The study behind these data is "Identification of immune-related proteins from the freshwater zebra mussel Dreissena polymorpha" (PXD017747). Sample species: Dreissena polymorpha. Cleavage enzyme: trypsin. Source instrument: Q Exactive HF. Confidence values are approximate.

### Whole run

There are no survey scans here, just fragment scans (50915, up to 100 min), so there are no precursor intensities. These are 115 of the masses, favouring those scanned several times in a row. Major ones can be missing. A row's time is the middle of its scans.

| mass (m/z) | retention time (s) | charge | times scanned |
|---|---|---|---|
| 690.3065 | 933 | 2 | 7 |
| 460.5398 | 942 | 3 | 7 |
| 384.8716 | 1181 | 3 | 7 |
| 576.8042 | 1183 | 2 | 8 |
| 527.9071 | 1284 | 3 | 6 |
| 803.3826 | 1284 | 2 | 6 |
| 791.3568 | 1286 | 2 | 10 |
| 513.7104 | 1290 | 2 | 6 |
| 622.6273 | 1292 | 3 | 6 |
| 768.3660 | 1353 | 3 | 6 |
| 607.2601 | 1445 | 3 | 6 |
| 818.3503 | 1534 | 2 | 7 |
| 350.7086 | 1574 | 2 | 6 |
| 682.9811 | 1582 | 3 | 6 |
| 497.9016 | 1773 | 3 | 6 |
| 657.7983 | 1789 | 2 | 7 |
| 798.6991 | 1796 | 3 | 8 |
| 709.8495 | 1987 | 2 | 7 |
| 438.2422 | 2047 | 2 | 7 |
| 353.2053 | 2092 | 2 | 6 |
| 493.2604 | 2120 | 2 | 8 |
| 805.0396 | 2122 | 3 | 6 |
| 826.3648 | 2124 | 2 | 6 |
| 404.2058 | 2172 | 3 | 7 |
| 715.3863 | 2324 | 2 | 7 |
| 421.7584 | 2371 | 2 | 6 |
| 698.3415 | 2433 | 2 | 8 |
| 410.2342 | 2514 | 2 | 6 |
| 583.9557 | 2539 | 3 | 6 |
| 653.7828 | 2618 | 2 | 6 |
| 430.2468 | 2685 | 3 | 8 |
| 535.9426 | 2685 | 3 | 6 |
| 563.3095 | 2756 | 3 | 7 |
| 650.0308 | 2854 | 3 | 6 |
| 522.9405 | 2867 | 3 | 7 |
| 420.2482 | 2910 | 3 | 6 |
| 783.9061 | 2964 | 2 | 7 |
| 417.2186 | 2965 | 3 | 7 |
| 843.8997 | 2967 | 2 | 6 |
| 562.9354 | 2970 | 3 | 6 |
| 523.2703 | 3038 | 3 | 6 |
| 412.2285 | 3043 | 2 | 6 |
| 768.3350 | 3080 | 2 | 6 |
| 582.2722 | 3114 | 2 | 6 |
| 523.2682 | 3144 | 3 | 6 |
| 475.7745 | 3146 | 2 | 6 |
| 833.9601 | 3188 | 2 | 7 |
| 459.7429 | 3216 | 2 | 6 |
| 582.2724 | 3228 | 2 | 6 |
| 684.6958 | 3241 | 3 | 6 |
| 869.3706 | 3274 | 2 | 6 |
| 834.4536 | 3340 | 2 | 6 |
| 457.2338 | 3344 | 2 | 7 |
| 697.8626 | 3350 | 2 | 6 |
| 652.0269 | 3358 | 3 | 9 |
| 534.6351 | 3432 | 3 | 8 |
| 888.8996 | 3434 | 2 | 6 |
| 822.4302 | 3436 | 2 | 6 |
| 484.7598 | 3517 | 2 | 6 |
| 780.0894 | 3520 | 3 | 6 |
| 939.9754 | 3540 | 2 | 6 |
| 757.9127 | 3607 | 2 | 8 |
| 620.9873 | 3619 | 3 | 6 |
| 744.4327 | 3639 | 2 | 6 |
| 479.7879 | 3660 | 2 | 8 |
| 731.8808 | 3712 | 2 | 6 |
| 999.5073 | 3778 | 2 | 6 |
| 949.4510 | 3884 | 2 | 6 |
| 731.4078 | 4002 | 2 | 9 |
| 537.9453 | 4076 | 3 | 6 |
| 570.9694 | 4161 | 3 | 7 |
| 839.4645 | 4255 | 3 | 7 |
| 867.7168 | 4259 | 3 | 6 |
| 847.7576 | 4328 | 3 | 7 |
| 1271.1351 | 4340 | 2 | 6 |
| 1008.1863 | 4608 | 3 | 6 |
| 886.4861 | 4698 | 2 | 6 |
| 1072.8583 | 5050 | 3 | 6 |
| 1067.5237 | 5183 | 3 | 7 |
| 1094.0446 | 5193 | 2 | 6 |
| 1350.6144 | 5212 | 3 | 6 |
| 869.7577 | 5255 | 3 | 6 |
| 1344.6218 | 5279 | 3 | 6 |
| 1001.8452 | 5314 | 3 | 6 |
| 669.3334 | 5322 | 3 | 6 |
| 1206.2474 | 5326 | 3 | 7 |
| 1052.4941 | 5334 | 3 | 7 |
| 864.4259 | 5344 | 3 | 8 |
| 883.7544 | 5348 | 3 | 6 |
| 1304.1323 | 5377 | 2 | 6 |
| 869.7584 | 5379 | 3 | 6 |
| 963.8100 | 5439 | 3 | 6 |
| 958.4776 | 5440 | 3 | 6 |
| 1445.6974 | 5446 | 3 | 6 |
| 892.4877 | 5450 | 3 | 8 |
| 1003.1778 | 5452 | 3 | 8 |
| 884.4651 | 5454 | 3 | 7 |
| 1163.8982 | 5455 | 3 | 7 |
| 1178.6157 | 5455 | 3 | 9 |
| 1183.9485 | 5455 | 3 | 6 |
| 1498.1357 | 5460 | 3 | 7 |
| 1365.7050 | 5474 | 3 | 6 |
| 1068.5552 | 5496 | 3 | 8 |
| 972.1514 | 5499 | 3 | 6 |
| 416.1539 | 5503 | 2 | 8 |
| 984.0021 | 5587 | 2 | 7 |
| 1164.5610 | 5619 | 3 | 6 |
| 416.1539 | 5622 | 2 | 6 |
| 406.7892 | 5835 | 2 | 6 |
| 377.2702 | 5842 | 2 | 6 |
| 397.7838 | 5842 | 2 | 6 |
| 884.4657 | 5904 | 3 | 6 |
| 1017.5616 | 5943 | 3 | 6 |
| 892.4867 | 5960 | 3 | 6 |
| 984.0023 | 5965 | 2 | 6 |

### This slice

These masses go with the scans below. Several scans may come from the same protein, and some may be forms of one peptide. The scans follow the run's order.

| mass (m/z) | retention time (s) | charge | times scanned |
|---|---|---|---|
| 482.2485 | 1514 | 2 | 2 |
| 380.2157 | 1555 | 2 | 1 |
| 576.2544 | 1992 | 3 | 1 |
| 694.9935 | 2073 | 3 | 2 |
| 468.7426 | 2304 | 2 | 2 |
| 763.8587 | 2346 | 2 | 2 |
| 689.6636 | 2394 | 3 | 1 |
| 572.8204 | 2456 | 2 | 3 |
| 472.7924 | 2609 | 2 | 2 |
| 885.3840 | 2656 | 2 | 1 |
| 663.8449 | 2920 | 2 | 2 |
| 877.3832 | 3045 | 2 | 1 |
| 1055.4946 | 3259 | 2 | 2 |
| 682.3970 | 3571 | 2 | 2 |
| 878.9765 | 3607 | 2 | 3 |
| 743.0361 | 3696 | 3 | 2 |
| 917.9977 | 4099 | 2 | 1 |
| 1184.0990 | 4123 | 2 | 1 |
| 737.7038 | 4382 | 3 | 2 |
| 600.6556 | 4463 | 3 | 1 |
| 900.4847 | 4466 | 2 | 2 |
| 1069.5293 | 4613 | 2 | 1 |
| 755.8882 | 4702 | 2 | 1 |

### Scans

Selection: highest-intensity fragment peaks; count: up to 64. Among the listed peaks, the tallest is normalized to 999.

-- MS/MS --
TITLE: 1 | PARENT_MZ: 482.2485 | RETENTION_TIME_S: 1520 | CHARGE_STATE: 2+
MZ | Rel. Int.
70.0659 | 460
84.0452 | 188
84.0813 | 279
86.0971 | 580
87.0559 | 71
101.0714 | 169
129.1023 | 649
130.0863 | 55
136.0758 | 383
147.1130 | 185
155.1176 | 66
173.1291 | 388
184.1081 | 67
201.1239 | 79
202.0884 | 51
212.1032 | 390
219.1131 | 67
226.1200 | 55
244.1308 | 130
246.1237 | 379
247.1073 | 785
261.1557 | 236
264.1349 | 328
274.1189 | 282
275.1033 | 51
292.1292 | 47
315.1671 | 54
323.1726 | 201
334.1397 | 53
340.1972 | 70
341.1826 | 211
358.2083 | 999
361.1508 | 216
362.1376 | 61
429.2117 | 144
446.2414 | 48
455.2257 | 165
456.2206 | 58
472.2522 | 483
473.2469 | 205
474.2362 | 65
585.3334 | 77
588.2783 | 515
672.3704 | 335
Candidate: QYSINPNK (confidence 0.99)
Marked peaks:
358.2083: y3
129.1023: y1-H2O
86.0971: imm. L/I
588.2783: b5-H2O
472.2522: y4
70.0659: imm. P
212.1032: int NP
173.1291: int SI-CO
136.0758: imm. Y
672.3704: y6
264.1349: a2
274.1189: b2-H2O
84.0813: imm. K-NH3
261.1557: y2
361.1508: b3-H2O
341.1826: y3-NH3
473.2469: precursor-H2O++
84.0452: imm. Q-NH3
147.1130: y1
101.0714: a1
455.2257: y4-NH3
244.1308: y2-NH3
201.1239: int SI
585.3334: y5
87.0559: imm. N
340.1972: y3-H2O
184.1081: int NP-CO
474.2362: b4-H2O
362.1376: b3-NH3
130.0863: y1-NH3
315.1671: int SIN
275.1033: b2-NH3
292.1292: b2

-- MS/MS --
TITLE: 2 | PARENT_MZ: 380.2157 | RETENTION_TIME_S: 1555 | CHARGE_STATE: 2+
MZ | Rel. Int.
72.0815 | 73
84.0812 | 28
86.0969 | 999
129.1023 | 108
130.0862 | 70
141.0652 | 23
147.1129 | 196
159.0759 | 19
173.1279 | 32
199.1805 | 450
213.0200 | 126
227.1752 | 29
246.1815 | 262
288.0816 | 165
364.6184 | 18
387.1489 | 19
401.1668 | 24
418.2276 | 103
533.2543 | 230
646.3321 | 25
Candidate: LIDGDVK (confidence 0.95)
Marked peaks:
86.0969: imm. L/I
199.1805: a2
246.1815: y2
533.2543: y5
147.1129: y1
288.0816: int DGD
129.1023: y1-H2O
418.2276: y4
72.0815: imm. V
130.0862: y1-NH3
227.1752: b2
84.0812: imm. K-NH3
646.3321: y6
401.1668: int IDGD
387.1489: int DGDV

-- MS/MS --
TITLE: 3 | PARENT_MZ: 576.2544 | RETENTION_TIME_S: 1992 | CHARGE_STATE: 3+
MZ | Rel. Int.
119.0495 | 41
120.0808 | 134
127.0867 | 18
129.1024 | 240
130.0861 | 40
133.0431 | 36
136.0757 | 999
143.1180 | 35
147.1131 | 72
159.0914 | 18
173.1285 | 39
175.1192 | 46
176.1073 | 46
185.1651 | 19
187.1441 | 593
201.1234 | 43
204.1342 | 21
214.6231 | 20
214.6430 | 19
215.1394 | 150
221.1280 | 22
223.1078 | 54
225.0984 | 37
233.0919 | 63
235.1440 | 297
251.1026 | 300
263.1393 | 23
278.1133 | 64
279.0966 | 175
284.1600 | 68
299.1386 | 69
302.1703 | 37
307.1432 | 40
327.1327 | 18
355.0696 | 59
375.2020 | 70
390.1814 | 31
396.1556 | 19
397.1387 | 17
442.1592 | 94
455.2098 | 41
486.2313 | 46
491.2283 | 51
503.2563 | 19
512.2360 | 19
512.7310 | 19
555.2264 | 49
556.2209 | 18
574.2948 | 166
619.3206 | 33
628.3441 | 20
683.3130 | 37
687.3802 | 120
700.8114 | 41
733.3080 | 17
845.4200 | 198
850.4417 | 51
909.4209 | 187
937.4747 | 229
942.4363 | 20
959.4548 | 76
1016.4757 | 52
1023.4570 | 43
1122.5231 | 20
Candidate: VYDYYNPEKTC(cam)M(ox)K (confidence 0.99)
Marked peaks:
136.0757: imm. Y
235.1440: a2
129.1024: y1-H2O
845.4200: y7-CH4SO
909.4209: y7
442.1592: int YDY
959.4548: y8-CH4SO
147.1131: y1
278.1133: y4++
491.2283: y4-CH4SO
555.2264: y4
1023.4570: y8
455.2098: y7++
130.0861: y1-NH3
683.3130: y5
133.0431: imm. C(cam)
619.3206: y5-CH4SO
390.1814: y3-CH4SO
263.1393: b2
1122.5231: y9-CH4SO
512.2360: y8++
Another precursor seems to contribute: TLSYIAQNNK [z=2] - b2 215.1394, b3 302.1703, y4 503.2563, y5 574.2948, y6 687.3802, y7 850.4417, y8 937.4747

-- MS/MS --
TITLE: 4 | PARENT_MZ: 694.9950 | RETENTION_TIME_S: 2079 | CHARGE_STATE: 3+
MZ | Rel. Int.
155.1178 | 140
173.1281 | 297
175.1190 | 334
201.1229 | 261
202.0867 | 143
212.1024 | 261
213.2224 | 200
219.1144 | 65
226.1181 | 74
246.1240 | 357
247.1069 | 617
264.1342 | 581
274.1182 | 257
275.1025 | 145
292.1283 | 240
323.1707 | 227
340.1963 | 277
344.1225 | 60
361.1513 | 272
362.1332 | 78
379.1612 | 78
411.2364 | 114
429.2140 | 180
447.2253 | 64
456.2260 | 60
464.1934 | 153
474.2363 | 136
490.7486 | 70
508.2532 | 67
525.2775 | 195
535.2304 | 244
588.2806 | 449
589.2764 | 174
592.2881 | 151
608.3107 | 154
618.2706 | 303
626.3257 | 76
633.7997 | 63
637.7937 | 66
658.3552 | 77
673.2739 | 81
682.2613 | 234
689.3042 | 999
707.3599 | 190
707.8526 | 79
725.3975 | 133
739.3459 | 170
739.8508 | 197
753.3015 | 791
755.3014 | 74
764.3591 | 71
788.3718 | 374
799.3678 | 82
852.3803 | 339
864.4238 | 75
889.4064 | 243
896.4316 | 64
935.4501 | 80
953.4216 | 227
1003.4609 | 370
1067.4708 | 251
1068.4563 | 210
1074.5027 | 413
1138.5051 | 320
Candidate: QYSINPNKANTVAM(ox)AC(cam)ER (confidence 0.99)
Marked peaks:
689.3042: y6-CH4SO
753.3015: y6
264.1342: a2
588.2806: b5-H2O
1074.5027: y10-CH4SO
788.3718: y7-CH4SO
1003.4609: y9-CH4SO
852.3803: y7
175.1190: y1
1138.5051: y10
618.2706: y5-CH4SO
340.1963: int PNK
361.1513: b3-H2O
274.1182: b2-H2O
1067.4708: y9
535.2304: y4
292.1283: b2
682.2613: y5
953.4216: y8
739.8508: y13++ isotope
525.2775: int PNKAN
739.3459: y13++
464.1934: y3
275.1025: b2-NH3
474.2363: b4-H2O
411.2364: int PNKA
799.3678: b7-H2O
379.1612: b3
362.1332: b3-NH3
626.3257: int PNKANT
864.4238: y16-CH4SO++
896.4316: y16++
633.7997: y11++

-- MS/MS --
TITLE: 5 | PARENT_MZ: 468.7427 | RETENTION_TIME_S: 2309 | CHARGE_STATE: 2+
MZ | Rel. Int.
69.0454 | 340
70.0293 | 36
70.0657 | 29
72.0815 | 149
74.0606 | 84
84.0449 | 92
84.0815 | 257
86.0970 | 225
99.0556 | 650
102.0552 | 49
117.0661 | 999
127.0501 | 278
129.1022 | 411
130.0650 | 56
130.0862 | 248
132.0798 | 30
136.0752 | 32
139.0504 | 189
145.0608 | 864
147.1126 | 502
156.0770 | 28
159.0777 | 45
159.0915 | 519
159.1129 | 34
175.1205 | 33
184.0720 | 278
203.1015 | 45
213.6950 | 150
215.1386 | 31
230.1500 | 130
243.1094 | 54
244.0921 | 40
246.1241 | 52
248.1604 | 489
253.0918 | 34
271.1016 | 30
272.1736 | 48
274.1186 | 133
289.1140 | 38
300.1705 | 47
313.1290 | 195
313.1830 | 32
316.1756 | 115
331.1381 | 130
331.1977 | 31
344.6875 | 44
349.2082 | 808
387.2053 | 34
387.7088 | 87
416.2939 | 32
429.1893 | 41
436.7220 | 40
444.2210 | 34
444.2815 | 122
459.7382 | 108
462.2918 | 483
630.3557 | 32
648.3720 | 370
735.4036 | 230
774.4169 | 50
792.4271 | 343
Candidate: GSGSWLTTK (confidence 0.99)
Marked peaks:
117.0661: a2
145.0608: b2
349.2082: y3
159.0915: imm. W
147.1126: y1
248.1604: y2
462.2918: y4
129.1022: y1-H2O
648.3720: y5
792.4271: y7
127.0501: b2-H2O
184.0720: b3-H2O
84.0815: imm. K-NH3
130.0862: y1-NH3
735.4036: y6
86.0970: imm. L/I
313.1290: int GSW-H2O
274.1186: int SW
331.1381: int GSW
230.1500: y2-H2O
444.2815: y4-H2O
316.1756: y5-NH3++
459.7382: precursor-H2O++
387.7088: y7-H2O++
74.0606: imm. T
246.1241: int SW-CO
774.4169: y7-H2O
272.1736: int WL-CO
300.1705: int WL
203.1015: int TT
289.1140: b4
387.2053: int SWL
444.2210: int GSWL
630.3557: y5-H2O
331.1977: y3-H2O
215.1386: int LT
271.1016: b4-H2O

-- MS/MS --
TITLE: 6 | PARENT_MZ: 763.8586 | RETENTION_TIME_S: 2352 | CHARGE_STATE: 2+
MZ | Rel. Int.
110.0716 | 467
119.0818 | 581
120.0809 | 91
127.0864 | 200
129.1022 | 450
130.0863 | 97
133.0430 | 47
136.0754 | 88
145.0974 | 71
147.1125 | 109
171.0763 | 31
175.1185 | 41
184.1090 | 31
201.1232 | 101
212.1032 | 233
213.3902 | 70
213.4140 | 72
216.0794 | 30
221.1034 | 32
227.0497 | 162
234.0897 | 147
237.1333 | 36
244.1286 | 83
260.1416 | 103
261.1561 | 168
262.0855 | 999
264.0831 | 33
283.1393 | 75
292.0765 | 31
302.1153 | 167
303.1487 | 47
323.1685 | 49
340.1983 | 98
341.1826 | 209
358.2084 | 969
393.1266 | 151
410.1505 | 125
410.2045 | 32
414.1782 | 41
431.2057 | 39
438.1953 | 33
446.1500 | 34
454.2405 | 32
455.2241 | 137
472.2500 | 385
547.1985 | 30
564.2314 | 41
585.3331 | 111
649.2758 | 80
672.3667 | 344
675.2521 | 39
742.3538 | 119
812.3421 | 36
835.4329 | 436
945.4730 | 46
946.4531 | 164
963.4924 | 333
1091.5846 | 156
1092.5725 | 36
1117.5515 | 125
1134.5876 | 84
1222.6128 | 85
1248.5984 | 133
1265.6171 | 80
Relative to scan 1, this peptide measures about 563.22 Da heavier. Shared peaks include scan 1's y1, y2, y3, y4, y5 and y6.
Candidate: TC(cam)MK(carb)QYSINPNK (confidence 0.90)
Marked peaks:
262.0855: b2
358.2084: y3
129.1022: y1-H2O
835.4329: y7
472.2500: y4
672.3667: y6
963.4924: y8
212.1032: int NP
341.1826: y3-NH3
261.1561: y2
946.4531: y8-NH3
393.1266: b3
234.0897: a2
455.2241: y4-NH3
1248.5984: y10-NH3
1117.5515: y9-NH3
585.3331: y5
147.1125: y1
201.1232: int SI
340.1983: y3-H2O
130.0863: y1-NH3
136.0754: imm. Y
1134.5876: y9
244.1286: y2-NH3
1265.6171: y10
133.0430: imm. C(cam)
303.1487: int MK(carb)
945.4730: y8-H2O
564.2314: b4
431.2057: int MK(carb)Q
675.2521: b5-NH3
264.0831: int C(cam)M-CO
454.2405: y4-H2O
292.0765: int C(cam)M
184.1090: int NP-CO
547.1985: b4-NH3

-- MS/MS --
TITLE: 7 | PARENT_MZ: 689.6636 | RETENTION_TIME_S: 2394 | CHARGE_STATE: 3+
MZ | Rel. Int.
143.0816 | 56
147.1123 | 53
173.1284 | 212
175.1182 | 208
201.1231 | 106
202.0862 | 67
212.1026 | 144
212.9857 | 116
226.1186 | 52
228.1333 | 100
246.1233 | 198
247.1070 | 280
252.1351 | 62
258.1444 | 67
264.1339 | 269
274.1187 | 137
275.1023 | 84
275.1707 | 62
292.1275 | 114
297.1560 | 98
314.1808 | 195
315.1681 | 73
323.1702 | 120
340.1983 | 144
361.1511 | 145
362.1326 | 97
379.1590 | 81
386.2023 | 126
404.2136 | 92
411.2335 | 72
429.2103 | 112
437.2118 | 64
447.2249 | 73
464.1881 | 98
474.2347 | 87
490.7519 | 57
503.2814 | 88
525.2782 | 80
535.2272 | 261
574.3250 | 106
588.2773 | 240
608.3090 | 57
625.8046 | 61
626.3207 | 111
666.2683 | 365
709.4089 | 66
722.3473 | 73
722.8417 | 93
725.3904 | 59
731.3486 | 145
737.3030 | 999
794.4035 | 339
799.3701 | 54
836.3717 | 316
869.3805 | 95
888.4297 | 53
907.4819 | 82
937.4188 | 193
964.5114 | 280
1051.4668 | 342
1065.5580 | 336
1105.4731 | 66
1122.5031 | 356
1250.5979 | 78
Against scan 4, this peptide measures about 15.99 Da lighter. Shared peaks include scan 4's b2, b3, y1, y3 and y4. Moved by the same mass: that scan's y5 to 666.2683, y6 to 737.3030, y7 to 836.3717, y8 to 937.4188, y9 to 1051.4668.
Candidate: QYSINPNKANTVAMAC(cam)ER (confidence 0.99)
Marked peaks:
737.3030: y6
666.2683: y5
1122.5031: y10
1051.4668: y9
836.3717: y7
264.1339: a2
535.2272: y4
588.2773: b5-H2O
173.1284: int SI-CO
175.1182: y1
314.1808: int NKA
937.4188: y8
731.3486: y13++
361.1511: b3-H2O
340.1983: int PNK
212.1026: int NP
274.1187: b2-H2O
386.2023: int ANTV
292.1275: b2
626.3207: int PNKANT
201.1231: int SI
228.1333: int IN
464.1881: y3
362.1326: b3-NH3
722.8417: y13-NH3++
474.2347: b4-H2O
275.1023: b2-NH3
379.1590: b3
525.2782: int PNKAN
1250.5979: y11
722.3473: y13-H2O++
411.2335: int PNKA
1105.4731: y10-NH3
625.8046: y11++
799.3701: b7-H2O
888.4297: y16++

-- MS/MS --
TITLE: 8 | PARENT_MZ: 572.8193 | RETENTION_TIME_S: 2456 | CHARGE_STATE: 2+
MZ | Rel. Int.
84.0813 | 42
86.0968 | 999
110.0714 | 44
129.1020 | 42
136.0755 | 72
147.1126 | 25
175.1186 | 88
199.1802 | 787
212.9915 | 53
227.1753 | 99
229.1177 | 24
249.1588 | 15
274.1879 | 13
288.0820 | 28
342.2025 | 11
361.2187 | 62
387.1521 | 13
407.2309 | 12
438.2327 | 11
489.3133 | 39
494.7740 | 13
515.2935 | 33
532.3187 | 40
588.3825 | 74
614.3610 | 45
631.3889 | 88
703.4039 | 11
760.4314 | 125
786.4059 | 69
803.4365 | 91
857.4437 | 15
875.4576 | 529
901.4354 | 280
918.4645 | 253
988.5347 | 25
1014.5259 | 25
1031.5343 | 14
Candidate: unassigned

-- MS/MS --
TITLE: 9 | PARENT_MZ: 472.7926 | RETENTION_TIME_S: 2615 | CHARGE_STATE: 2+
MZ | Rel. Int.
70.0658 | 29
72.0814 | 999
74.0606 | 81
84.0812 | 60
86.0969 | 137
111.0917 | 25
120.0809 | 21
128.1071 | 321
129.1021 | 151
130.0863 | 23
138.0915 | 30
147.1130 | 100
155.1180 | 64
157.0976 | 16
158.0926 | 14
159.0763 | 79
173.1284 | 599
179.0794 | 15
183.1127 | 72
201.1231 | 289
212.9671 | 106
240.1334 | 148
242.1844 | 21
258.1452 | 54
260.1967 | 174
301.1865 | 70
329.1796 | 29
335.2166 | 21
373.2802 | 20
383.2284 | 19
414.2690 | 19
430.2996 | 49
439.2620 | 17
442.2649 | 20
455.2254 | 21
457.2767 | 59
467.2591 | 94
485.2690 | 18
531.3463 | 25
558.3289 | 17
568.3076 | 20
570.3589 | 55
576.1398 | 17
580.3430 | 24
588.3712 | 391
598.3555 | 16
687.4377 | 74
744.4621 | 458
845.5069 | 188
Candidate: VTGVGTGILK (confidence 0.99)
Marked peaks:
72.0814: imm. V
173.1284: a2
744.4621: y8
588.3712: y6
201.1231: b2
845.5069: y9
260.1967: y2
129.1021: y1-H2O
240.1334: b3-H2O
86.0969: imm. L/I
147.1130: y1
74.0606: imm. T
159.0763: int TG
687.4377: y7
183.1127: b2-H2O
84.0812: imm. K-NH3
570.3589: y6-H2O
258.1452: b3
430.2996: y4
329.1796: int GTGI
531.3463: y5
130.0863: y1-NH3
335.2166: y7-H2O++
242.1844: y2-H2O
373.2802: y3
157.0976: int GV

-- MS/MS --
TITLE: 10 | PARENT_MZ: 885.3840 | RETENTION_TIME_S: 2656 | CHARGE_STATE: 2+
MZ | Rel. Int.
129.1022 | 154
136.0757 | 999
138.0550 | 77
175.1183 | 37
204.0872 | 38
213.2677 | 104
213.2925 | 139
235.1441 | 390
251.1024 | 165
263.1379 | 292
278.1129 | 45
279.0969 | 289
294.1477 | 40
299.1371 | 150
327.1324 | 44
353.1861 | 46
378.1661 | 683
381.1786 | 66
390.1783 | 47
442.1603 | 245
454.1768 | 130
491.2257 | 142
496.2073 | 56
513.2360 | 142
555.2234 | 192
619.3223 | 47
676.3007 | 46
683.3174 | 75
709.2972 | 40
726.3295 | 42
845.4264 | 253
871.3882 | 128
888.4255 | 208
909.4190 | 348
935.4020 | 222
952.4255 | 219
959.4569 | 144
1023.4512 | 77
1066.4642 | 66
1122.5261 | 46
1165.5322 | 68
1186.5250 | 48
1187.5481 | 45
Relative to scan 3, this peptide measures about 43.01 Da heavier. The peaks in common include that scan's b2 and y4. Moved by the same mass: scan 3's y5 to 726.3295, y7 to 952.4255, y8 to 1066.4642.
Candidate: VYDYYNPEK(carb)TC(cam)M(ox)K (confidence 0.80)
Marked peaks:
136.0757: imm. Y
378.1661: b3
235.1441: a2
263.1379: b2
279.0969: int YD
442.1603: int YDY
935.4020: y7-NH3
952.4255: y7
888.4255: y7-CH4SO
555.2234: y4
251.1024: int YD-CO
129.1022: y1-H2O
299.1371: int YY-CO
491.2257: y4-CH4SO
454.1768: y3
1165.5322: y9-CH4SO
1066.4642: y8
390.1783: y3-CH4SO
278.1129: int YN
327.1324: int YY
726.3295: y5
294.1477: y2
709.2972: y5-NH3

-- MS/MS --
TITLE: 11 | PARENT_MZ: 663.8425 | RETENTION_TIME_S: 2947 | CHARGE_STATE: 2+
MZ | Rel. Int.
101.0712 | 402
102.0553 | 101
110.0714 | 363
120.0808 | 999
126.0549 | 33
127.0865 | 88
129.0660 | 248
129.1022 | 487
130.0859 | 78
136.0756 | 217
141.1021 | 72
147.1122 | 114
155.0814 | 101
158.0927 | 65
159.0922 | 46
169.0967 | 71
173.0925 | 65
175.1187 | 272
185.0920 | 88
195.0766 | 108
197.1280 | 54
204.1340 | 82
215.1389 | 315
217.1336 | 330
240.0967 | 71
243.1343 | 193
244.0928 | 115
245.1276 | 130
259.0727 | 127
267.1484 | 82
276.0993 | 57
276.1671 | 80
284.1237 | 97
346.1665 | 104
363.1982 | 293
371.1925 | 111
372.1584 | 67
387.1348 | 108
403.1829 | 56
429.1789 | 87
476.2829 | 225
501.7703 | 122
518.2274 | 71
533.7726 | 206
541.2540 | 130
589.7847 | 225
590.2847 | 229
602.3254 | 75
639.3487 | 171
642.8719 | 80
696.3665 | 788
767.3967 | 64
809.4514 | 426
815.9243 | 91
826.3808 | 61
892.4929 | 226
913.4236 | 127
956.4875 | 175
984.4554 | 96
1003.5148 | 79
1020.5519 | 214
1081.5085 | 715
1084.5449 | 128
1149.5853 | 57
Candidate: IEQM(ox)LGYLSTR (confidence 0.99)
Marked peaks:
696.3665: y6
809.4514: y7
101.0712: imm. Q
215.1389: a2
363.1982: y3
175.1187: y1
892.4929: y8-CH4SO
476.2829: y4
136.0756: imm. Y
1020.5519: y9-CH4SO
533.7726: y9-H2O++
243.1343: b2
956.4875: y8
639.3487: y5
1084.5449: y9
371.1925: b3
102.0553: imm. E
276.1671: y2
518.2274: b4
158.0927: y1-NH3
1149.5853: y10-CH4SO

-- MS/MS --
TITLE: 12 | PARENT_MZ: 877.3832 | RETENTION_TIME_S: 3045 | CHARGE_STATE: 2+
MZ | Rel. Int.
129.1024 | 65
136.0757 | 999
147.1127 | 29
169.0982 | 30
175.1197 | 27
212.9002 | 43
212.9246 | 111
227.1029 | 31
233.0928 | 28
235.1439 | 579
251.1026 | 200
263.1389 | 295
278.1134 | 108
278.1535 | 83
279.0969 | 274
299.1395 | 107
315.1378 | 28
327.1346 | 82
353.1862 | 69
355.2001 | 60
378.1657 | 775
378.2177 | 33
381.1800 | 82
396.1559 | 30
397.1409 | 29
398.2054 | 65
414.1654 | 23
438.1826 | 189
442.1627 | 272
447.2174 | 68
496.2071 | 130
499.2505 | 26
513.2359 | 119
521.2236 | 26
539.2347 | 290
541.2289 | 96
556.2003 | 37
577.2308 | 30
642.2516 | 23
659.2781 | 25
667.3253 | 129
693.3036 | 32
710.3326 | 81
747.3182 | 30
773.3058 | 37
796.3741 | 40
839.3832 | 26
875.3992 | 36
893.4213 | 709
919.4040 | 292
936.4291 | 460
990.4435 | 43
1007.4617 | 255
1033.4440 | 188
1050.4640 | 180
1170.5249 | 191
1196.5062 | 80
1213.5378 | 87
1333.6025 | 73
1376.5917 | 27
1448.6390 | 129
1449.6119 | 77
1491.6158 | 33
Against scan 3, the neutral mass is about 27.01 Da heavier. Shared peaks include scan 3's b2 and y1. Moved by the same mass: that scan's y5 to 710.3326, y7 to 936.4291, y8 to 1050.4640.
Candidate: VYDYYNPEK(carb)TC(cam)MK (confidence 0.90)
Marked peaks:
136.0757: imm. Y
378.1657: b3
235.1439: a2
936.4291: y7
263.1389: b2
919.4040: y7-NH3
539.2347: y4
279.0969: int YD
442.1627: int YDY
251.1026: int YD-CO
438.1826: y3
1033.4440: y8-NH3
1050.4640: y8
513.2359: a4
278.1134: int YN
299.1395: int YY-CO
541.2289: b4
1213.5378: y9
278.1535: y2
327.1346: int YY
710.3326: y5
1196.5062: y9-NH3
129.1024: y1-H2O
398.2054: int PEK(carb)
556.2003: int DYYN
1491.6158: y11
693.3036: y5-NH3
227.1029: int PE
147.1127: y1
1376.5917: y10
499.2505: int PEK(carb)T
521.2236: y4-H2O
839.3832: y6
659.2781: int PEK(carb)TC(cam)

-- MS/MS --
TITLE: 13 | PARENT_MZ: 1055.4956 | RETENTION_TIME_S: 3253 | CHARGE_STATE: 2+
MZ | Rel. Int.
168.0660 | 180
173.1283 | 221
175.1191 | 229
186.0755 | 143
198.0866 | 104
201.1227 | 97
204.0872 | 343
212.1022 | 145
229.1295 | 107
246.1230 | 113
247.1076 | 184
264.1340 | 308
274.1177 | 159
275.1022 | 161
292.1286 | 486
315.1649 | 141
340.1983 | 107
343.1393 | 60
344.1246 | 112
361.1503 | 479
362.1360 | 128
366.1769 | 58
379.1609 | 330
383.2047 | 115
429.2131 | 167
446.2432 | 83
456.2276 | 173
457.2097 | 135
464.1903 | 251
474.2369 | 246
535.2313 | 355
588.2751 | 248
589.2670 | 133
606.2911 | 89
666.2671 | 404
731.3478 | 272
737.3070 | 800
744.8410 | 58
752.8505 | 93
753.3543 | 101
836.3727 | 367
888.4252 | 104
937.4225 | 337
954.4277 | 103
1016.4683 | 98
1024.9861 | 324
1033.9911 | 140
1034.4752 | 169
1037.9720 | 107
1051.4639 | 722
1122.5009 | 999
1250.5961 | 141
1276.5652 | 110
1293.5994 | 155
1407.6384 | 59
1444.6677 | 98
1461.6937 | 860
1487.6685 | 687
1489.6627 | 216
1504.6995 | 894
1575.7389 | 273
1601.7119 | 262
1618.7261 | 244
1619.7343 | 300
Against scan 7, this peptide measures about 43.01 Da heavier. Shared peaks include scan 7's y3, y4, y5, y6, y7, y8, y9 and y10. Moved by the same mass, divided by the ion's charge: that scan's y11 to 1293.5994, y13++ to 752.8505.
Candidate: QYSINPNK(carb)ANTVAMAC(cam)ER (confidence 0.90)
Marked peaks:
1122.5009: y10
1504.6995: y13
737.3070: y6
1051.4639: y9
1487.6685: y13-NH3
292.1286: b2
361.1503: b3-H2O
666.2671: y5
836.3727: y7
535.2313: y4
937.4225: y8
379.1609: b3
264.1340: a2
1619.7343: y14 isotope
1575.7389: b14
1601.7119: y14-NH3
464.1903: y3
588.2751: b5-H2O
474.2369: b4-H2O
1618.7261: y14
175.1191: y1
173.1283: int SI-CO
275.1022: b2-NH3
274.1177: b2-H2O
1293.5994: y11
212.1022: int NP
315.1649: int SIN
589.2670: b5-NH3
362.1360: b3-NH3
383.2047: int PNK(carb)
1276.5652: y11-NH3
753.3543: y13++ isotope
201.1227: int SI
752.8505: y13++
606.2911: b5
1407.6384: y12

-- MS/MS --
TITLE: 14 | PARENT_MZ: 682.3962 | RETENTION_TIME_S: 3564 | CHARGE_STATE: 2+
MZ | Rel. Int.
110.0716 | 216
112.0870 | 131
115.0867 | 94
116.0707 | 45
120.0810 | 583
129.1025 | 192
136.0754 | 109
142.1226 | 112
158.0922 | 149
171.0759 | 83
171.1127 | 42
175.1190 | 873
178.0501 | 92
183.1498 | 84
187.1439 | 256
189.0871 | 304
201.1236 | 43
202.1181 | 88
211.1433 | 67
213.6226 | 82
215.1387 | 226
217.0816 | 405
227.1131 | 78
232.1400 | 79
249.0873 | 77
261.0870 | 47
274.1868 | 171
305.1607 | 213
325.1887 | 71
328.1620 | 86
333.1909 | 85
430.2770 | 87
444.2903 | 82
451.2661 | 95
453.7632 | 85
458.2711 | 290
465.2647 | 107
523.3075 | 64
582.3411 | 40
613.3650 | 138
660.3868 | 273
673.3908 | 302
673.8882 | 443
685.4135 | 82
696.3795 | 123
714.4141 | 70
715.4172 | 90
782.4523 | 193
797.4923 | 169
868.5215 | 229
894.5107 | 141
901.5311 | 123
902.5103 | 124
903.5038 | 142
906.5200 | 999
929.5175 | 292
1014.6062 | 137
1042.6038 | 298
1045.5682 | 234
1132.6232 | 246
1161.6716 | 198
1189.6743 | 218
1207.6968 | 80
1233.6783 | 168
Candidate: ITSRPINFIFR (confidence 0.99)
Marked peaks:
906.5200: y7
175.1190: y1
120.0810: imm. F
673.8882: precursor-NH3++
189.0871: int TS
673.3908: precursor-H2O++
1042.6038: b9
929.5175: b8
458.2711: b4
187.1439: a2
1132.6232: y9-NH3
215.1387: b2
1189.6743: b10
305.1607: y2-NH3
1161.6716: a10
782.4523: b7
1233.6783: y10-NH3
158.0922: y1-NH3
1014.6062: a9
112.0870: imm. R-NH3
696.3795: y5
901.5311: a8
465.2647: b8++
430.2770: a4
453.7632: y7++
183.1498: int PI-CO
171.0759: int TS-H2O
325.1887: int PIN
211.1433: int PI
582.3411: y4

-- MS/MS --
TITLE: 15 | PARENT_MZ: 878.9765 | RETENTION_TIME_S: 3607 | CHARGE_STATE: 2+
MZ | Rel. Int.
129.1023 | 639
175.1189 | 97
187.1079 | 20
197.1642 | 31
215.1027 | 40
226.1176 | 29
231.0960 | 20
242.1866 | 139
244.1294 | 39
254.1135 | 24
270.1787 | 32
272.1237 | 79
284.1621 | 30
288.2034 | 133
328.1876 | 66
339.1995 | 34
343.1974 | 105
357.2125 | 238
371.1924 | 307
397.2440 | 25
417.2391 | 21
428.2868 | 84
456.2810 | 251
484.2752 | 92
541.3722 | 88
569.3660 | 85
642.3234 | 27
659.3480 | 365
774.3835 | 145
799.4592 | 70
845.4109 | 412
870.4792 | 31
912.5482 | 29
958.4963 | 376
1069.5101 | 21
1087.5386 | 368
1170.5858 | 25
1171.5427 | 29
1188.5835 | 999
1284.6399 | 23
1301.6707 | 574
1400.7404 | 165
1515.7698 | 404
Candidate: IKDVITEIADNQEIR (confidence 0.99)
Marked peaks:
1188.5835: y10
1301.6707: y11
845.4109: y7
1515.7698: y13
958.4963: y8
1087.5386: y9
659.3480: y5
371.1924: int QEI
456.2810: b4
357.2125: b3
1400.7404: y12
242.1866: b2
288.2034: y2
343.1974: int KDV
175.1189: y1
541.3722: a5
569.3660: b5
428.2868: a4
799.4592: b7
328.1876: int DVI
215.1027: int DV
244.1294: int KD
339.1995: b3-H2O
912.5482: b8
642.3234: y5-NH3
1170.5858: y10-H2O
1284.6399: y11-NH3
231.0960: int TE
187.1079: int DV-CO

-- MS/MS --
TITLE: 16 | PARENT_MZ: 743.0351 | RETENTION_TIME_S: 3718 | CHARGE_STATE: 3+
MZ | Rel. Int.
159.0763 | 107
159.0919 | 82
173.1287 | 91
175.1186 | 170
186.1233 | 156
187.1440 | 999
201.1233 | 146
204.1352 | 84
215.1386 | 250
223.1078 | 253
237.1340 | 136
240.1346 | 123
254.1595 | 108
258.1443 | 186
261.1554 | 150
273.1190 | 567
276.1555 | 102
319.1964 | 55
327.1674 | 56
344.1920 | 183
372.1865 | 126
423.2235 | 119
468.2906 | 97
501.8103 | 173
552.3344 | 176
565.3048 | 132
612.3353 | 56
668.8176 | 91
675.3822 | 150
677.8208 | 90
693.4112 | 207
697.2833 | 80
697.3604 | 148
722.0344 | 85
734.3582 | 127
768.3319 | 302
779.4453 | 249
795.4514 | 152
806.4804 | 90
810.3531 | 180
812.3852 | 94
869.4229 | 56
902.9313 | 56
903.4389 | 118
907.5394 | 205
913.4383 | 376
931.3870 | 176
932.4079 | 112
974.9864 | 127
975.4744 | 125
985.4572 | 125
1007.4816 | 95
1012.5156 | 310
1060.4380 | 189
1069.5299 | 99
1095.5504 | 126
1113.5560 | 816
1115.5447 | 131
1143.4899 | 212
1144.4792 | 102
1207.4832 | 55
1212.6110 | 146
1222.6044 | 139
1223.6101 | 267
Candidate: TLPKPVDK(fo)LM(ox)EYAC(cam)NFEK (confidence 0.50) or TLPK(fo)PVDKLM(ox)EYAC(cam)NFEK (confidence 0.40)
Positional isomers that this scan does not fully resolve.
Marked peaks for the first candidate:
187.1440: a2
768.3319: y6
215.1386: b2
1060.4380: y8
258.1443: y2-H2O
931.3870: y7
423.2235: y3
903.4389: b15++ isotope
276.1555: y2
902.9313: b15++
1207.4832: y9

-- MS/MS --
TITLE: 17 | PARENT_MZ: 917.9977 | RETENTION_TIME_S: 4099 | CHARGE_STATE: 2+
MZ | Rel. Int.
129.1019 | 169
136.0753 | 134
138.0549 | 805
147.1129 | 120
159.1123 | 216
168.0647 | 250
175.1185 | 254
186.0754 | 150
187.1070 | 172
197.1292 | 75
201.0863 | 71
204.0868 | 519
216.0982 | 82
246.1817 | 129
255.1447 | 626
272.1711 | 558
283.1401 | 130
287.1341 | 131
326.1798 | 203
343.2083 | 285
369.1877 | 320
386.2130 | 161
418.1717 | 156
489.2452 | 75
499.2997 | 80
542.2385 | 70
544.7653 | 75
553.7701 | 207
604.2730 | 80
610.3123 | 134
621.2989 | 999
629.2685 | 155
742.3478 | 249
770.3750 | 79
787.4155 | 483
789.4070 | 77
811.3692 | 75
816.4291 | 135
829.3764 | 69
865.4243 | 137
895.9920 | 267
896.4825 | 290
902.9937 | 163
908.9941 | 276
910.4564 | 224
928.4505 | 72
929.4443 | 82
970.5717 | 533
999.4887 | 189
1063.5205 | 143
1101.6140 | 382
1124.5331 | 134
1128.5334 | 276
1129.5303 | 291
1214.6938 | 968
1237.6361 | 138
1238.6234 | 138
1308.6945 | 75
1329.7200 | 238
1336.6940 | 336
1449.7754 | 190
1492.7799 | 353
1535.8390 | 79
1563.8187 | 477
Candidate: SVRYDLMGTTLVINPR (confidence 0.99)
Marked peaks:
621.2989: b5
1214.6938: y11
255.1447: y2-NH3
272.1711: y2
970.5717: y9
1563.8187: b14
1101.6140: y10
1492.7799: y13
1336.6940: b12
369.1877: y3-NH3
343.2083: b3
908.9941: precursor-H2O++
175.1185: y1
1329.7200: y12
159.1123: a2
553.7701: b10-H2O++
326.1798: b3-NH3
1449.7754: b13
187.1070: b2
386.2130: y3
1237.6361: b11
865.4243: b7
816.4291: y14-NH3++
610.3123: b11-H2O++
1124.5331: b10
136.0753: imm. Y
604.2730: b5-NH3
499.2997: y4
1308.6945: a12
489.2452: b4-NH3
Another precursor seems to contribute: AYHEQLSVAEITNAC(cam)FEPANQMVK [z=3] - y1 147.1129, y2 246.1817, b5 629.2685, b6 742.3478, y7 787.4155, b8 928.4505, b9 999.4887, y9 1063.5205, b10 1128.5334

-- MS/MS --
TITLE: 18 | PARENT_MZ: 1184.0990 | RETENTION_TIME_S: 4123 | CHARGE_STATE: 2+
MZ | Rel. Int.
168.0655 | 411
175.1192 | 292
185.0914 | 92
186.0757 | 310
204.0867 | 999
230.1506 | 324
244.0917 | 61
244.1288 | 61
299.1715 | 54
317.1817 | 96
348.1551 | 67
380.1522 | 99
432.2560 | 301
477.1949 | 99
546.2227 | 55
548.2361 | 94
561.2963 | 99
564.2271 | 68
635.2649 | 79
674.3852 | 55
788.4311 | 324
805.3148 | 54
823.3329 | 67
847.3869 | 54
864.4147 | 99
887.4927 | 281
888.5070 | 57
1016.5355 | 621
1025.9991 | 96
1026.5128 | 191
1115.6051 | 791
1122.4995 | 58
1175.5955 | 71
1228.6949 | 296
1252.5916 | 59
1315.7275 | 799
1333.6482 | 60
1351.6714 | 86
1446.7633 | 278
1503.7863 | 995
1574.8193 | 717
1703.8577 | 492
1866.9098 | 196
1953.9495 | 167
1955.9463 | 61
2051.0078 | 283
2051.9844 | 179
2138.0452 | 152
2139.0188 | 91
Candidate: TKSPSYEAGMSIVEVNLETGVR (confidence 0.99)
Marked peaks:
1503.7863: y14
1315.7275: y12
1115.6051: y10
1574.8193: y15
1016.5355: y9
1703.8577: y16
230.1506: b2
788.4311: y7
432.2560: y4
1228.6949: y11
175.1192: y1
2051.0078: y19
887.4927: y8
1446.7633: y13
1866.9098: y17
1953.9495: y18
2138.0452: y20
477.1949: int PSYE
561.2963: y5
864.4147: b8
1025.9991: y19++
317.1817: b3
548.2361: int PSYEA
185.0914: int SP
1351.6714: b13
1175.5955: precursor-NH3++
348.1551: int PSY
1333.6482: b13-H2O
1252.5916: b12
674.3852: y6
299.1715: b3-H2O
847.3869: b8-NH3

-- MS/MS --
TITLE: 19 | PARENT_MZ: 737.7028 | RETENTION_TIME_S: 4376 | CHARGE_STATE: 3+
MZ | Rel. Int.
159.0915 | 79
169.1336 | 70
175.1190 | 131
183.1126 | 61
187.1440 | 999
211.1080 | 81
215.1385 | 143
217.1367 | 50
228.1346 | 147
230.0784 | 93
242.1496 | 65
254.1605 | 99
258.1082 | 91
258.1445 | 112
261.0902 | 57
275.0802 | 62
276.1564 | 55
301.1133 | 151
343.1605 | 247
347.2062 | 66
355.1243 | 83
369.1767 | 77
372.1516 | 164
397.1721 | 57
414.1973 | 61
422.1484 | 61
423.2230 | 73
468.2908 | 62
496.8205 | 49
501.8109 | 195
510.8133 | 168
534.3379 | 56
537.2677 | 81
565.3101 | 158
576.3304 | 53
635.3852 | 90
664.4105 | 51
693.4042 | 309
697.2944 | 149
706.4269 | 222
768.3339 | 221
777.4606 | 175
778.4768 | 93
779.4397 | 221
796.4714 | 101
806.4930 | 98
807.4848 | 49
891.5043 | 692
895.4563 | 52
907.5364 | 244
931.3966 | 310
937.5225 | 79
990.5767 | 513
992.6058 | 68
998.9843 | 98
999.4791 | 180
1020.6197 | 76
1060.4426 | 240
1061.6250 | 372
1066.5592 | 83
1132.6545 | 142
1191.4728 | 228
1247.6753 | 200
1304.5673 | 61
Candidate: TLPK(fo)PVDKLMEYAC(cam)NFEK (confidence 0.35) or TLPKPVDK(fo)LMEYAC(cam)NFEK (confidence 0.30)
Positional isomers that this scan does not fully resolve.
Marked peaks for the first candidate:
187.1440: a2
931.3966: y7
907.5364: b8
1060.4426: y8
1191.4728: y9
779.4397: b7
768.3339: y6
501.8109: b9-H2O++
999.4791: y16++ isotope
510.8133: b9++
697.2944: y5
215.1385: b2
258.1445: y2-H2O
998.9843: y16++
537.2677: y4
1020.6197: b9
423.2230: y3
468.2908: b4
1304.5673: y10
422.1484: int C(cam)NF
276.1564: y2
576.3304: b10++
664.4105: b6

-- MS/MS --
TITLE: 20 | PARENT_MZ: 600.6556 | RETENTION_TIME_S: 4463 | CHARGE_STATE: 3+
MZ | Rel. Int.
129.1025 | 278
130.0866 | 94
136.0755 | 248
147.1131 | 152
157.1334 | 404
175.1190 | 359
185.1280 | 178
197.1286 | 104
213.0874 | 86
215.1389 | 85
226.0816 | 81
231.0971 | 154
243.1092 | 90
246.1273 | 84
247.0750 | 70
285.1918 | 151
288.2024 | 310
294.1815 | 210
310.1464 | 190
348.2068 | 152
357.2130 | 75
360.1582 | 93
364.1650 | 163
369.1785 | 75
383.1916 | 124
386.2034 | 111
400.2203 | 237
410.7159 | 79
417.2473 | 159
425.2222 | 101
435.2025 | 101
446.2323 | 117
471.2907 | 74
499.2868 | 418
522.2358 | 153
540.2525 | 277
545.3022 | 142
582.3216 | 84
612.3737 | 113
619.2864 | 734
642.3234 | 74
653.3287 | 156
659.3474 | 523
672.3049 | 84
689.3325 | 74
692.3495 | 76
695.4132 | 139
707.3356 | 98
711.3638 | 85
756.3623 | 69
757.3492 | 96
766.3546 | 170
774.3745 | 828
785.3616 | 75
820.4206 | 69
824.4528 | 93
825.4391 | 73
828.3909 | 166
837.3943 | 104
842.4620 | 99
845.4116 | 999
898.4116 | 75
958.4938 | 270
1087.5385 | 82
Against scan 15, this peptide measures about 43.01 Da heavier. The peaks in common include scan 15's y1, y2, y5, y7, y8 and y9. Shifted by that mass: that scan's b2 to 285.1918, b3 to 400.2203, b4 to 499.2868, b5 to 612.3737, b7 to 842.4620.
Candidate: IK(carb)DVITEIADNQEIR (confidence 0.60) or (carb)-IKDVITEIADNQEIR (confidence 0.30)
Positional isomers that this scan does not fully resolve.
Marked peaks for the first candidate:
845.4116: y7
774.3745: y6
659.3474: y5
499.2868: b4
157.1334: int IA-CO
175.1190: y1
288.2024: y2
958.4938: y8
400.2203: b3
185.1280: int IA
828.3909: y7-NH3
417.2473: y3
231.0971: int TE
348.2068: b6-H2O++
285.1918: b2
545.3022: y4
695.4132: b6-H2O
383.1916: b3-NH3
612.3737: b5
386.2034: int K(carb)DV
197.1286: int IT-H2O
842.4620: b7
757.3492: y6-NH3
824.4528: b7-H2O
243.1092: int NQ
213.0874: int TE-H2O
215.1389: int IT
1087.5385: y9
357.2130: b6++
642.3234: y5-NH3
471.2907: a4
825.4391: b7-NH3
756.3623: y6-H2O

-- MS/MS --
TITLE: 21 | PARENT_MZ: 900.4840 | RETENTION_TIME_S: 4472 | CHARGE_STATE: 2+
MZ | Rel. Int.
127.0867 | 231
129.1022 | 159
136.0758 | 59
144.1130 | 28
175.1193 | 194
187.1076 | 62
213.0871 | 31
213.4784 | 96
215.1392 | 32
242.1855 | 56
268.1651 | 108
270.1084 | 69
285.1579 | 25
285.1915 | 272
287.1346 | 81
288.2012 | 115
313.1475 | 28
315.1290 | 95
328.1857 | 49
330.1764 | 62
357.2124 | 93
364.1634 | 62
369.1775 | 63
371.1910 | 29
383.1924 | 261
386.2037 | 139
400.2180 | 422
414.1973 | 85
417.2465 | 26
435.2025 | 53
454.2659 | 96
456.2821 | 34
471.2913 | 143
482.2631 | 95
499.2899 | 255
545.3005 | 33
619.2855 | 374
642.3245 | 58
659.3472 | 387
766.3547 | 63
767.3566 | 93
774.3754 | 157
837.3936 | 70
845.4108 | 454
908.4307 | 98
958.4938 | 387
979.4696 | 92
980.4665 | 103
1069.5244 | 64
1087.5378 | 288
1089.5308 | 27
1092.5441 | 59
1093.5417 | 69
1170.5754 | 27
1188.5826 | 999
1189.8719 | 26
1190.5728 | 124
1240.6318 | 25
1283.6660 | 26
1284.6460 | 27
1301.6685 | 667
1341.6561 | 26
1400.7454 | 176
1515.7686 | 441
Compared with scan 15, the neutral mass is about 43.02 Da heavier. Recurring here: scan 15's y5, y7, y8, y9, y10, y11, y12 and y13. Moved by the same mass: that scan's b3 to 400.2180, b4 to 499.2899.
Candidate: IK(carb)DVITEIADNQEIR (confidence 0.90)
Marked peaks:
1188.5826: y10
1301.6685: y11
845.4108: y7
1515.7686: y13
400.2180: b3
958.4938: y8
659.3472: y5
1087.5378: y9
285.1915: b2
383.1924: b3-NH3
499.2899: b4
175.1193: y1
1400.7454: y12
774.3754: y6
471.2913: a4
386.2037: int K(carb)DV
288.2012: y2
268.1651: b2-NH3
482.2631: b4-NH3
414.1973: y7-H2O++
287.1346: int K(carb)D
1069.5244: y9-H2O
642.3245: y5-NH3
328.1857: int DVI
545.3005: y4
215.1392: int IT
371.1910: int QEI
1284.6460: y11-NH3
1170.5754: y10-H2O
417.2465: y3
1283.6660: y11-H2O

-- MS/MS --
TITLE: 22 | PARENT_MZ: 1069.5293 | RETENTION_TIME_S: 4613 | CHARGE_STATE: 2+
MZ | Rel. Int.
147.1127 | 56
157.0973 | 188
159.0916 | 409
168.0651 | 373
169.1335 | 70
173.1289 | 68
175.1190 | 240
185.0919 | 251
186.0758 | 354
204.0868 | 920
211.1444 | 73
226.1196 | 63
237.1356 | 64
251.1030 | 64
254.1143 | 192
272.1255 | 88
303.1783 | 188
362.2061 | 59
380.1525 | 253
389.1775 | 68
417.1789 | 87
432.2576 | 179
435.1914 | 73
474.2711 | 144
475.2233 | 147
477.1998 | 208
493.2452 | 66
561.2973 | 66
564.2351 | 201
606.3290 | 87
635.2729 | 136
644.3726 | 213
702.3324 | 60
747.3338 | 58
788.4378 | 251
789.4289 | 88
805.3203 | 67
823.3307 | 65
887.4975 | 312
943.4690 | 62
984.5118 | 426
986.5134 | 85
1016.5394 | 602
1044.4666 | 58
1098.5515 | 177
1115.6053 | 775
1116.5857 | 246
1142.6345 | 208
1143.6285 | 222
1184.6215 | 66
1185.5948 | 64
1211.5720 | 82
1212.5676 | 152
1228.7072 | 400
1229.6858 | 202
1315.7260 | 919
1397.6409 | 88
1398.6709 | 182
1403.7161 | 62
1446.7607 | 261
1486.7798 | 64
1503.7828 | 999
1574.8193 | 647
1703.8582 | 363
Compared with scan 18, the neutral mass is about 229.14 Da lighter. Shared peaks include scan 18's y9, y10, y11, y12, y13, y14, y15 and y16. Moved by the same mass: scan 18's b8 to 635.2729 (b6 here).
Candidate: SPSYEAGMSIVEVNLETGVR (confidence 0.99)
Marked peaks:
1503.7828: y14
1315.7260: y12
1115.6053: y10
1574.8193: y15
1016.5394: y9
1228.7072: y11
1703.8582: y16
887.4975: y8
1446.7607: y13
788.4378: y7
185.0919: b2
175.1190: y1
477.1998: int PSYE
564.2351: b5
254.1143: b3-H2O
157.0973: a2
432.2576: y4
635.2729: b6
272.1255: b3
606.3290: y11-NH3++
417.1789: b4-H2O
435.1914: b4
805.3203: b8-H2O
561.2973: y5
823.3307: b8
251.1030: int SY
1486.7798: y14-NH3

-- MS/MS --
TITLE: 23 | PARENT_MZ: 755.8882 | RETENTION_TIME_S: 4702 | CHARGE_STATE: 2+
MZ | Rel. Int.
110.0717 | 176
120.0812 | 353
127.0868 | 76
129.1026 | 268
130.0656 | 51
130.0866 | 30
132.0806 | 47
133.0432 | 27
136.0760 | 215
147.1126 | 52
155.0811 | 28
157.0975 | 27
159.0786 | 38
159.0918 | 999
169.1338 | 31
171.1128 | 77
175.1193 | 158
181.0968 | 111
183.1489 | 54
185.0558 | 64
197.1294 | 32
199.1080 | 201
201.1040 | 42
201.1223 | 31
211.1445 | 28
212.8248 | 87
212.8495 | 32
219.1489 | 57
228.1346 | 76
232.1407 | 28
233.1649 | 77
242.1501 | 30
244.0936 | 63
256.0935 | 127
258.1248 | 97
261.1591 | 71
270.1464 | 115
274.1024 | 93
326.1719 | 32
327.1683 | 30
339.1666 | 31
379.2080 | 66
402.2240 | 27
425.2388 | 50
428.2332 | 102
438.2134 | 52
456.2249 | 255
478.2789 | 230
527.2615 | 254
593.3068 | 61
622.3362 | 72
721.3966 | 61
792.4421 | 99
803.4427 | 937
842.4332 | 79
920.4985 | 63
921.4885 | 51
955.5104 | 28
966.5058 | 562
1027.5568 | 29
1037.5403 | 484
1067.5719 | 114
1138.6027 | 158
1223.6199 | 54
Candidate: DSAVAFQAVAAFSAR (confidence 0.99)
Marked peaks:
120.0812: imm. F
1138.6027: y11
175.1193: y1
256.0935: b3-H2O
1067.5719: y10
792.4421: y8
274.1024: b3
622.3362: y6
185.0558: b2-H2O
920.4985: y9
721.3966: y7

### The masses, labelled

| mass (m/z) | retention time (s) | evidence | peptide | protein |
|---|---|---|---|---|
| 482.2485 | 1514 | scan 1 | QYSINPNK | NTR domain-containing protein (A0A9D4E2J1) |
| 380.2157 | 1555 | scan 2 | LIDGDVK | NTR domain-containing protein (A0A9D4E2J1) |
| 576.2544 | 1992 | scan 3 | VYDYYNPEKTC(cam)M(ox)K | NTR domain-containing protein (A0A9D4E2J1) |
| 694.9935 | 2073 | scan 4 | QYSINPNKANTVAM(ox)AC(cam)ER | NTR domain-containing protein (A0A9D4E2J1) |
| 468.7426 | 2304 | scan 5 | GSGSWLTTK | NTR domain-containing protein (A0A9D4E2J1) |
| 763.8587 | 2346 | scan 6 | TC(cam)MK(carb)QYSINPNK | NTR domain-containing protein (A0A9D4E2J1) |
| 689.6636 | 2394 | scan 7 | QYSINPNKANTVAMAC(cam)ER | NTR domain-containing protein (A0A9D4E2J1) |
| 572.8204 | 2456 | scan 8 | no label | - |
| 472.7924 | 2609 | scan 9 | VTGVGTGILK | NTR domain-containing protein (A0A9D4E2J1) |
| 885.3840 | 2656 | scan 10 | VYDYYNPEK(carb)TC(cam)M(ox)K (uncertain) | NTR domain-containing protein (A0A9D4E2J1), if the peptide is right |
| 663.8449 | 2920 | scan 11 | IEQM(ox)LGYLSTR | NTR domain-containing protein (A0A9D4E2J1) |
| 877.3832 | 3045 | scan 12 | VYDYYNPEK(carb)TC(cam)MK | NTR domain-containing protein (A0A9D4E2J1) |
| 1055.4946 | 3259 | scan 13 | QYSINPNK(carb)ANTVAMAC(cam)ER | NTR domain-containing protein (A0A9D4E2J1) |
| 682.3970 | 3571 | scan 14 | ITSRPINFIFR | NTR domain-containing protein (A0A9D4E2J1) |
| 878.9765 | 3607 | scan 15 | IKDVITEIADNQEIR | NTR domain-containing protein (A0A9D4E2J1) |
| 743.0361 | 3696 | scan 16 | TLPKPVDK(fo)LM(ox)EYAC(cam)NFEK (site uncertain) | NTR domain-containing protein (A0A9D4E2J1) |
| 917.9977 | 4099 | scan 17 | SVRYDLMGTTLVINPR | NTR domain-containing protein (A0A9D4E2J1) |
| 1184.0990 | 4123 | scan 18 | TKSPSYEAGMSIVEVNLETGVR | NTR domain-containing protein (A0A9D4E2J1) |
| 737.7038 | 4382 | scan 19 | TLPK(fo)PVDKLMEYAC(cam)NFEK (only a guess) | NTR domain-containing protein (A0A9D4E2J1), if the peptide is right |
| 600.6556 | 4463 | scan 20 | IK(carb)DVITEIADNQEIR (site uncertain) | NTR domain-containing protein (A0A9D4E2J1) |
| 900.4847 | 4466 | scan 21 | IK(carb)DVITEIADNQEIR | NTR domain-containing protein (A0A9D4E2J1) |
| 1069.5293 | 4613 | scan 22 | SPSYEAGMSIVEVNLETGVR | NTR domain-containing protein (A0A9D4E2J1) |
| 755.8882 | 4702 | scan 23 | DSAVAFQAVAAFSAR | NTR domain-containing protein (A0A9D4E2J1) |

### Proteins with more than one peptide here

- Scans 1, 2, 3, 4, 5, 6, 7, 9, 11, 12, 13, 14, 15, 16, 17, 18, 20, 21, 22 and 23: 15 peptides of NTR domain-containing protein (DPMN_172131, A0A9D4E2J1). These scans cover residues 1130-1140, 1287-1310, 1361-1370, 1394-1408, 1459-1480, 1516-1526, 1545-1575, 1611-1628 and 1701-1723 of its 1747 residues. Scans 10 and 19 may belong here too.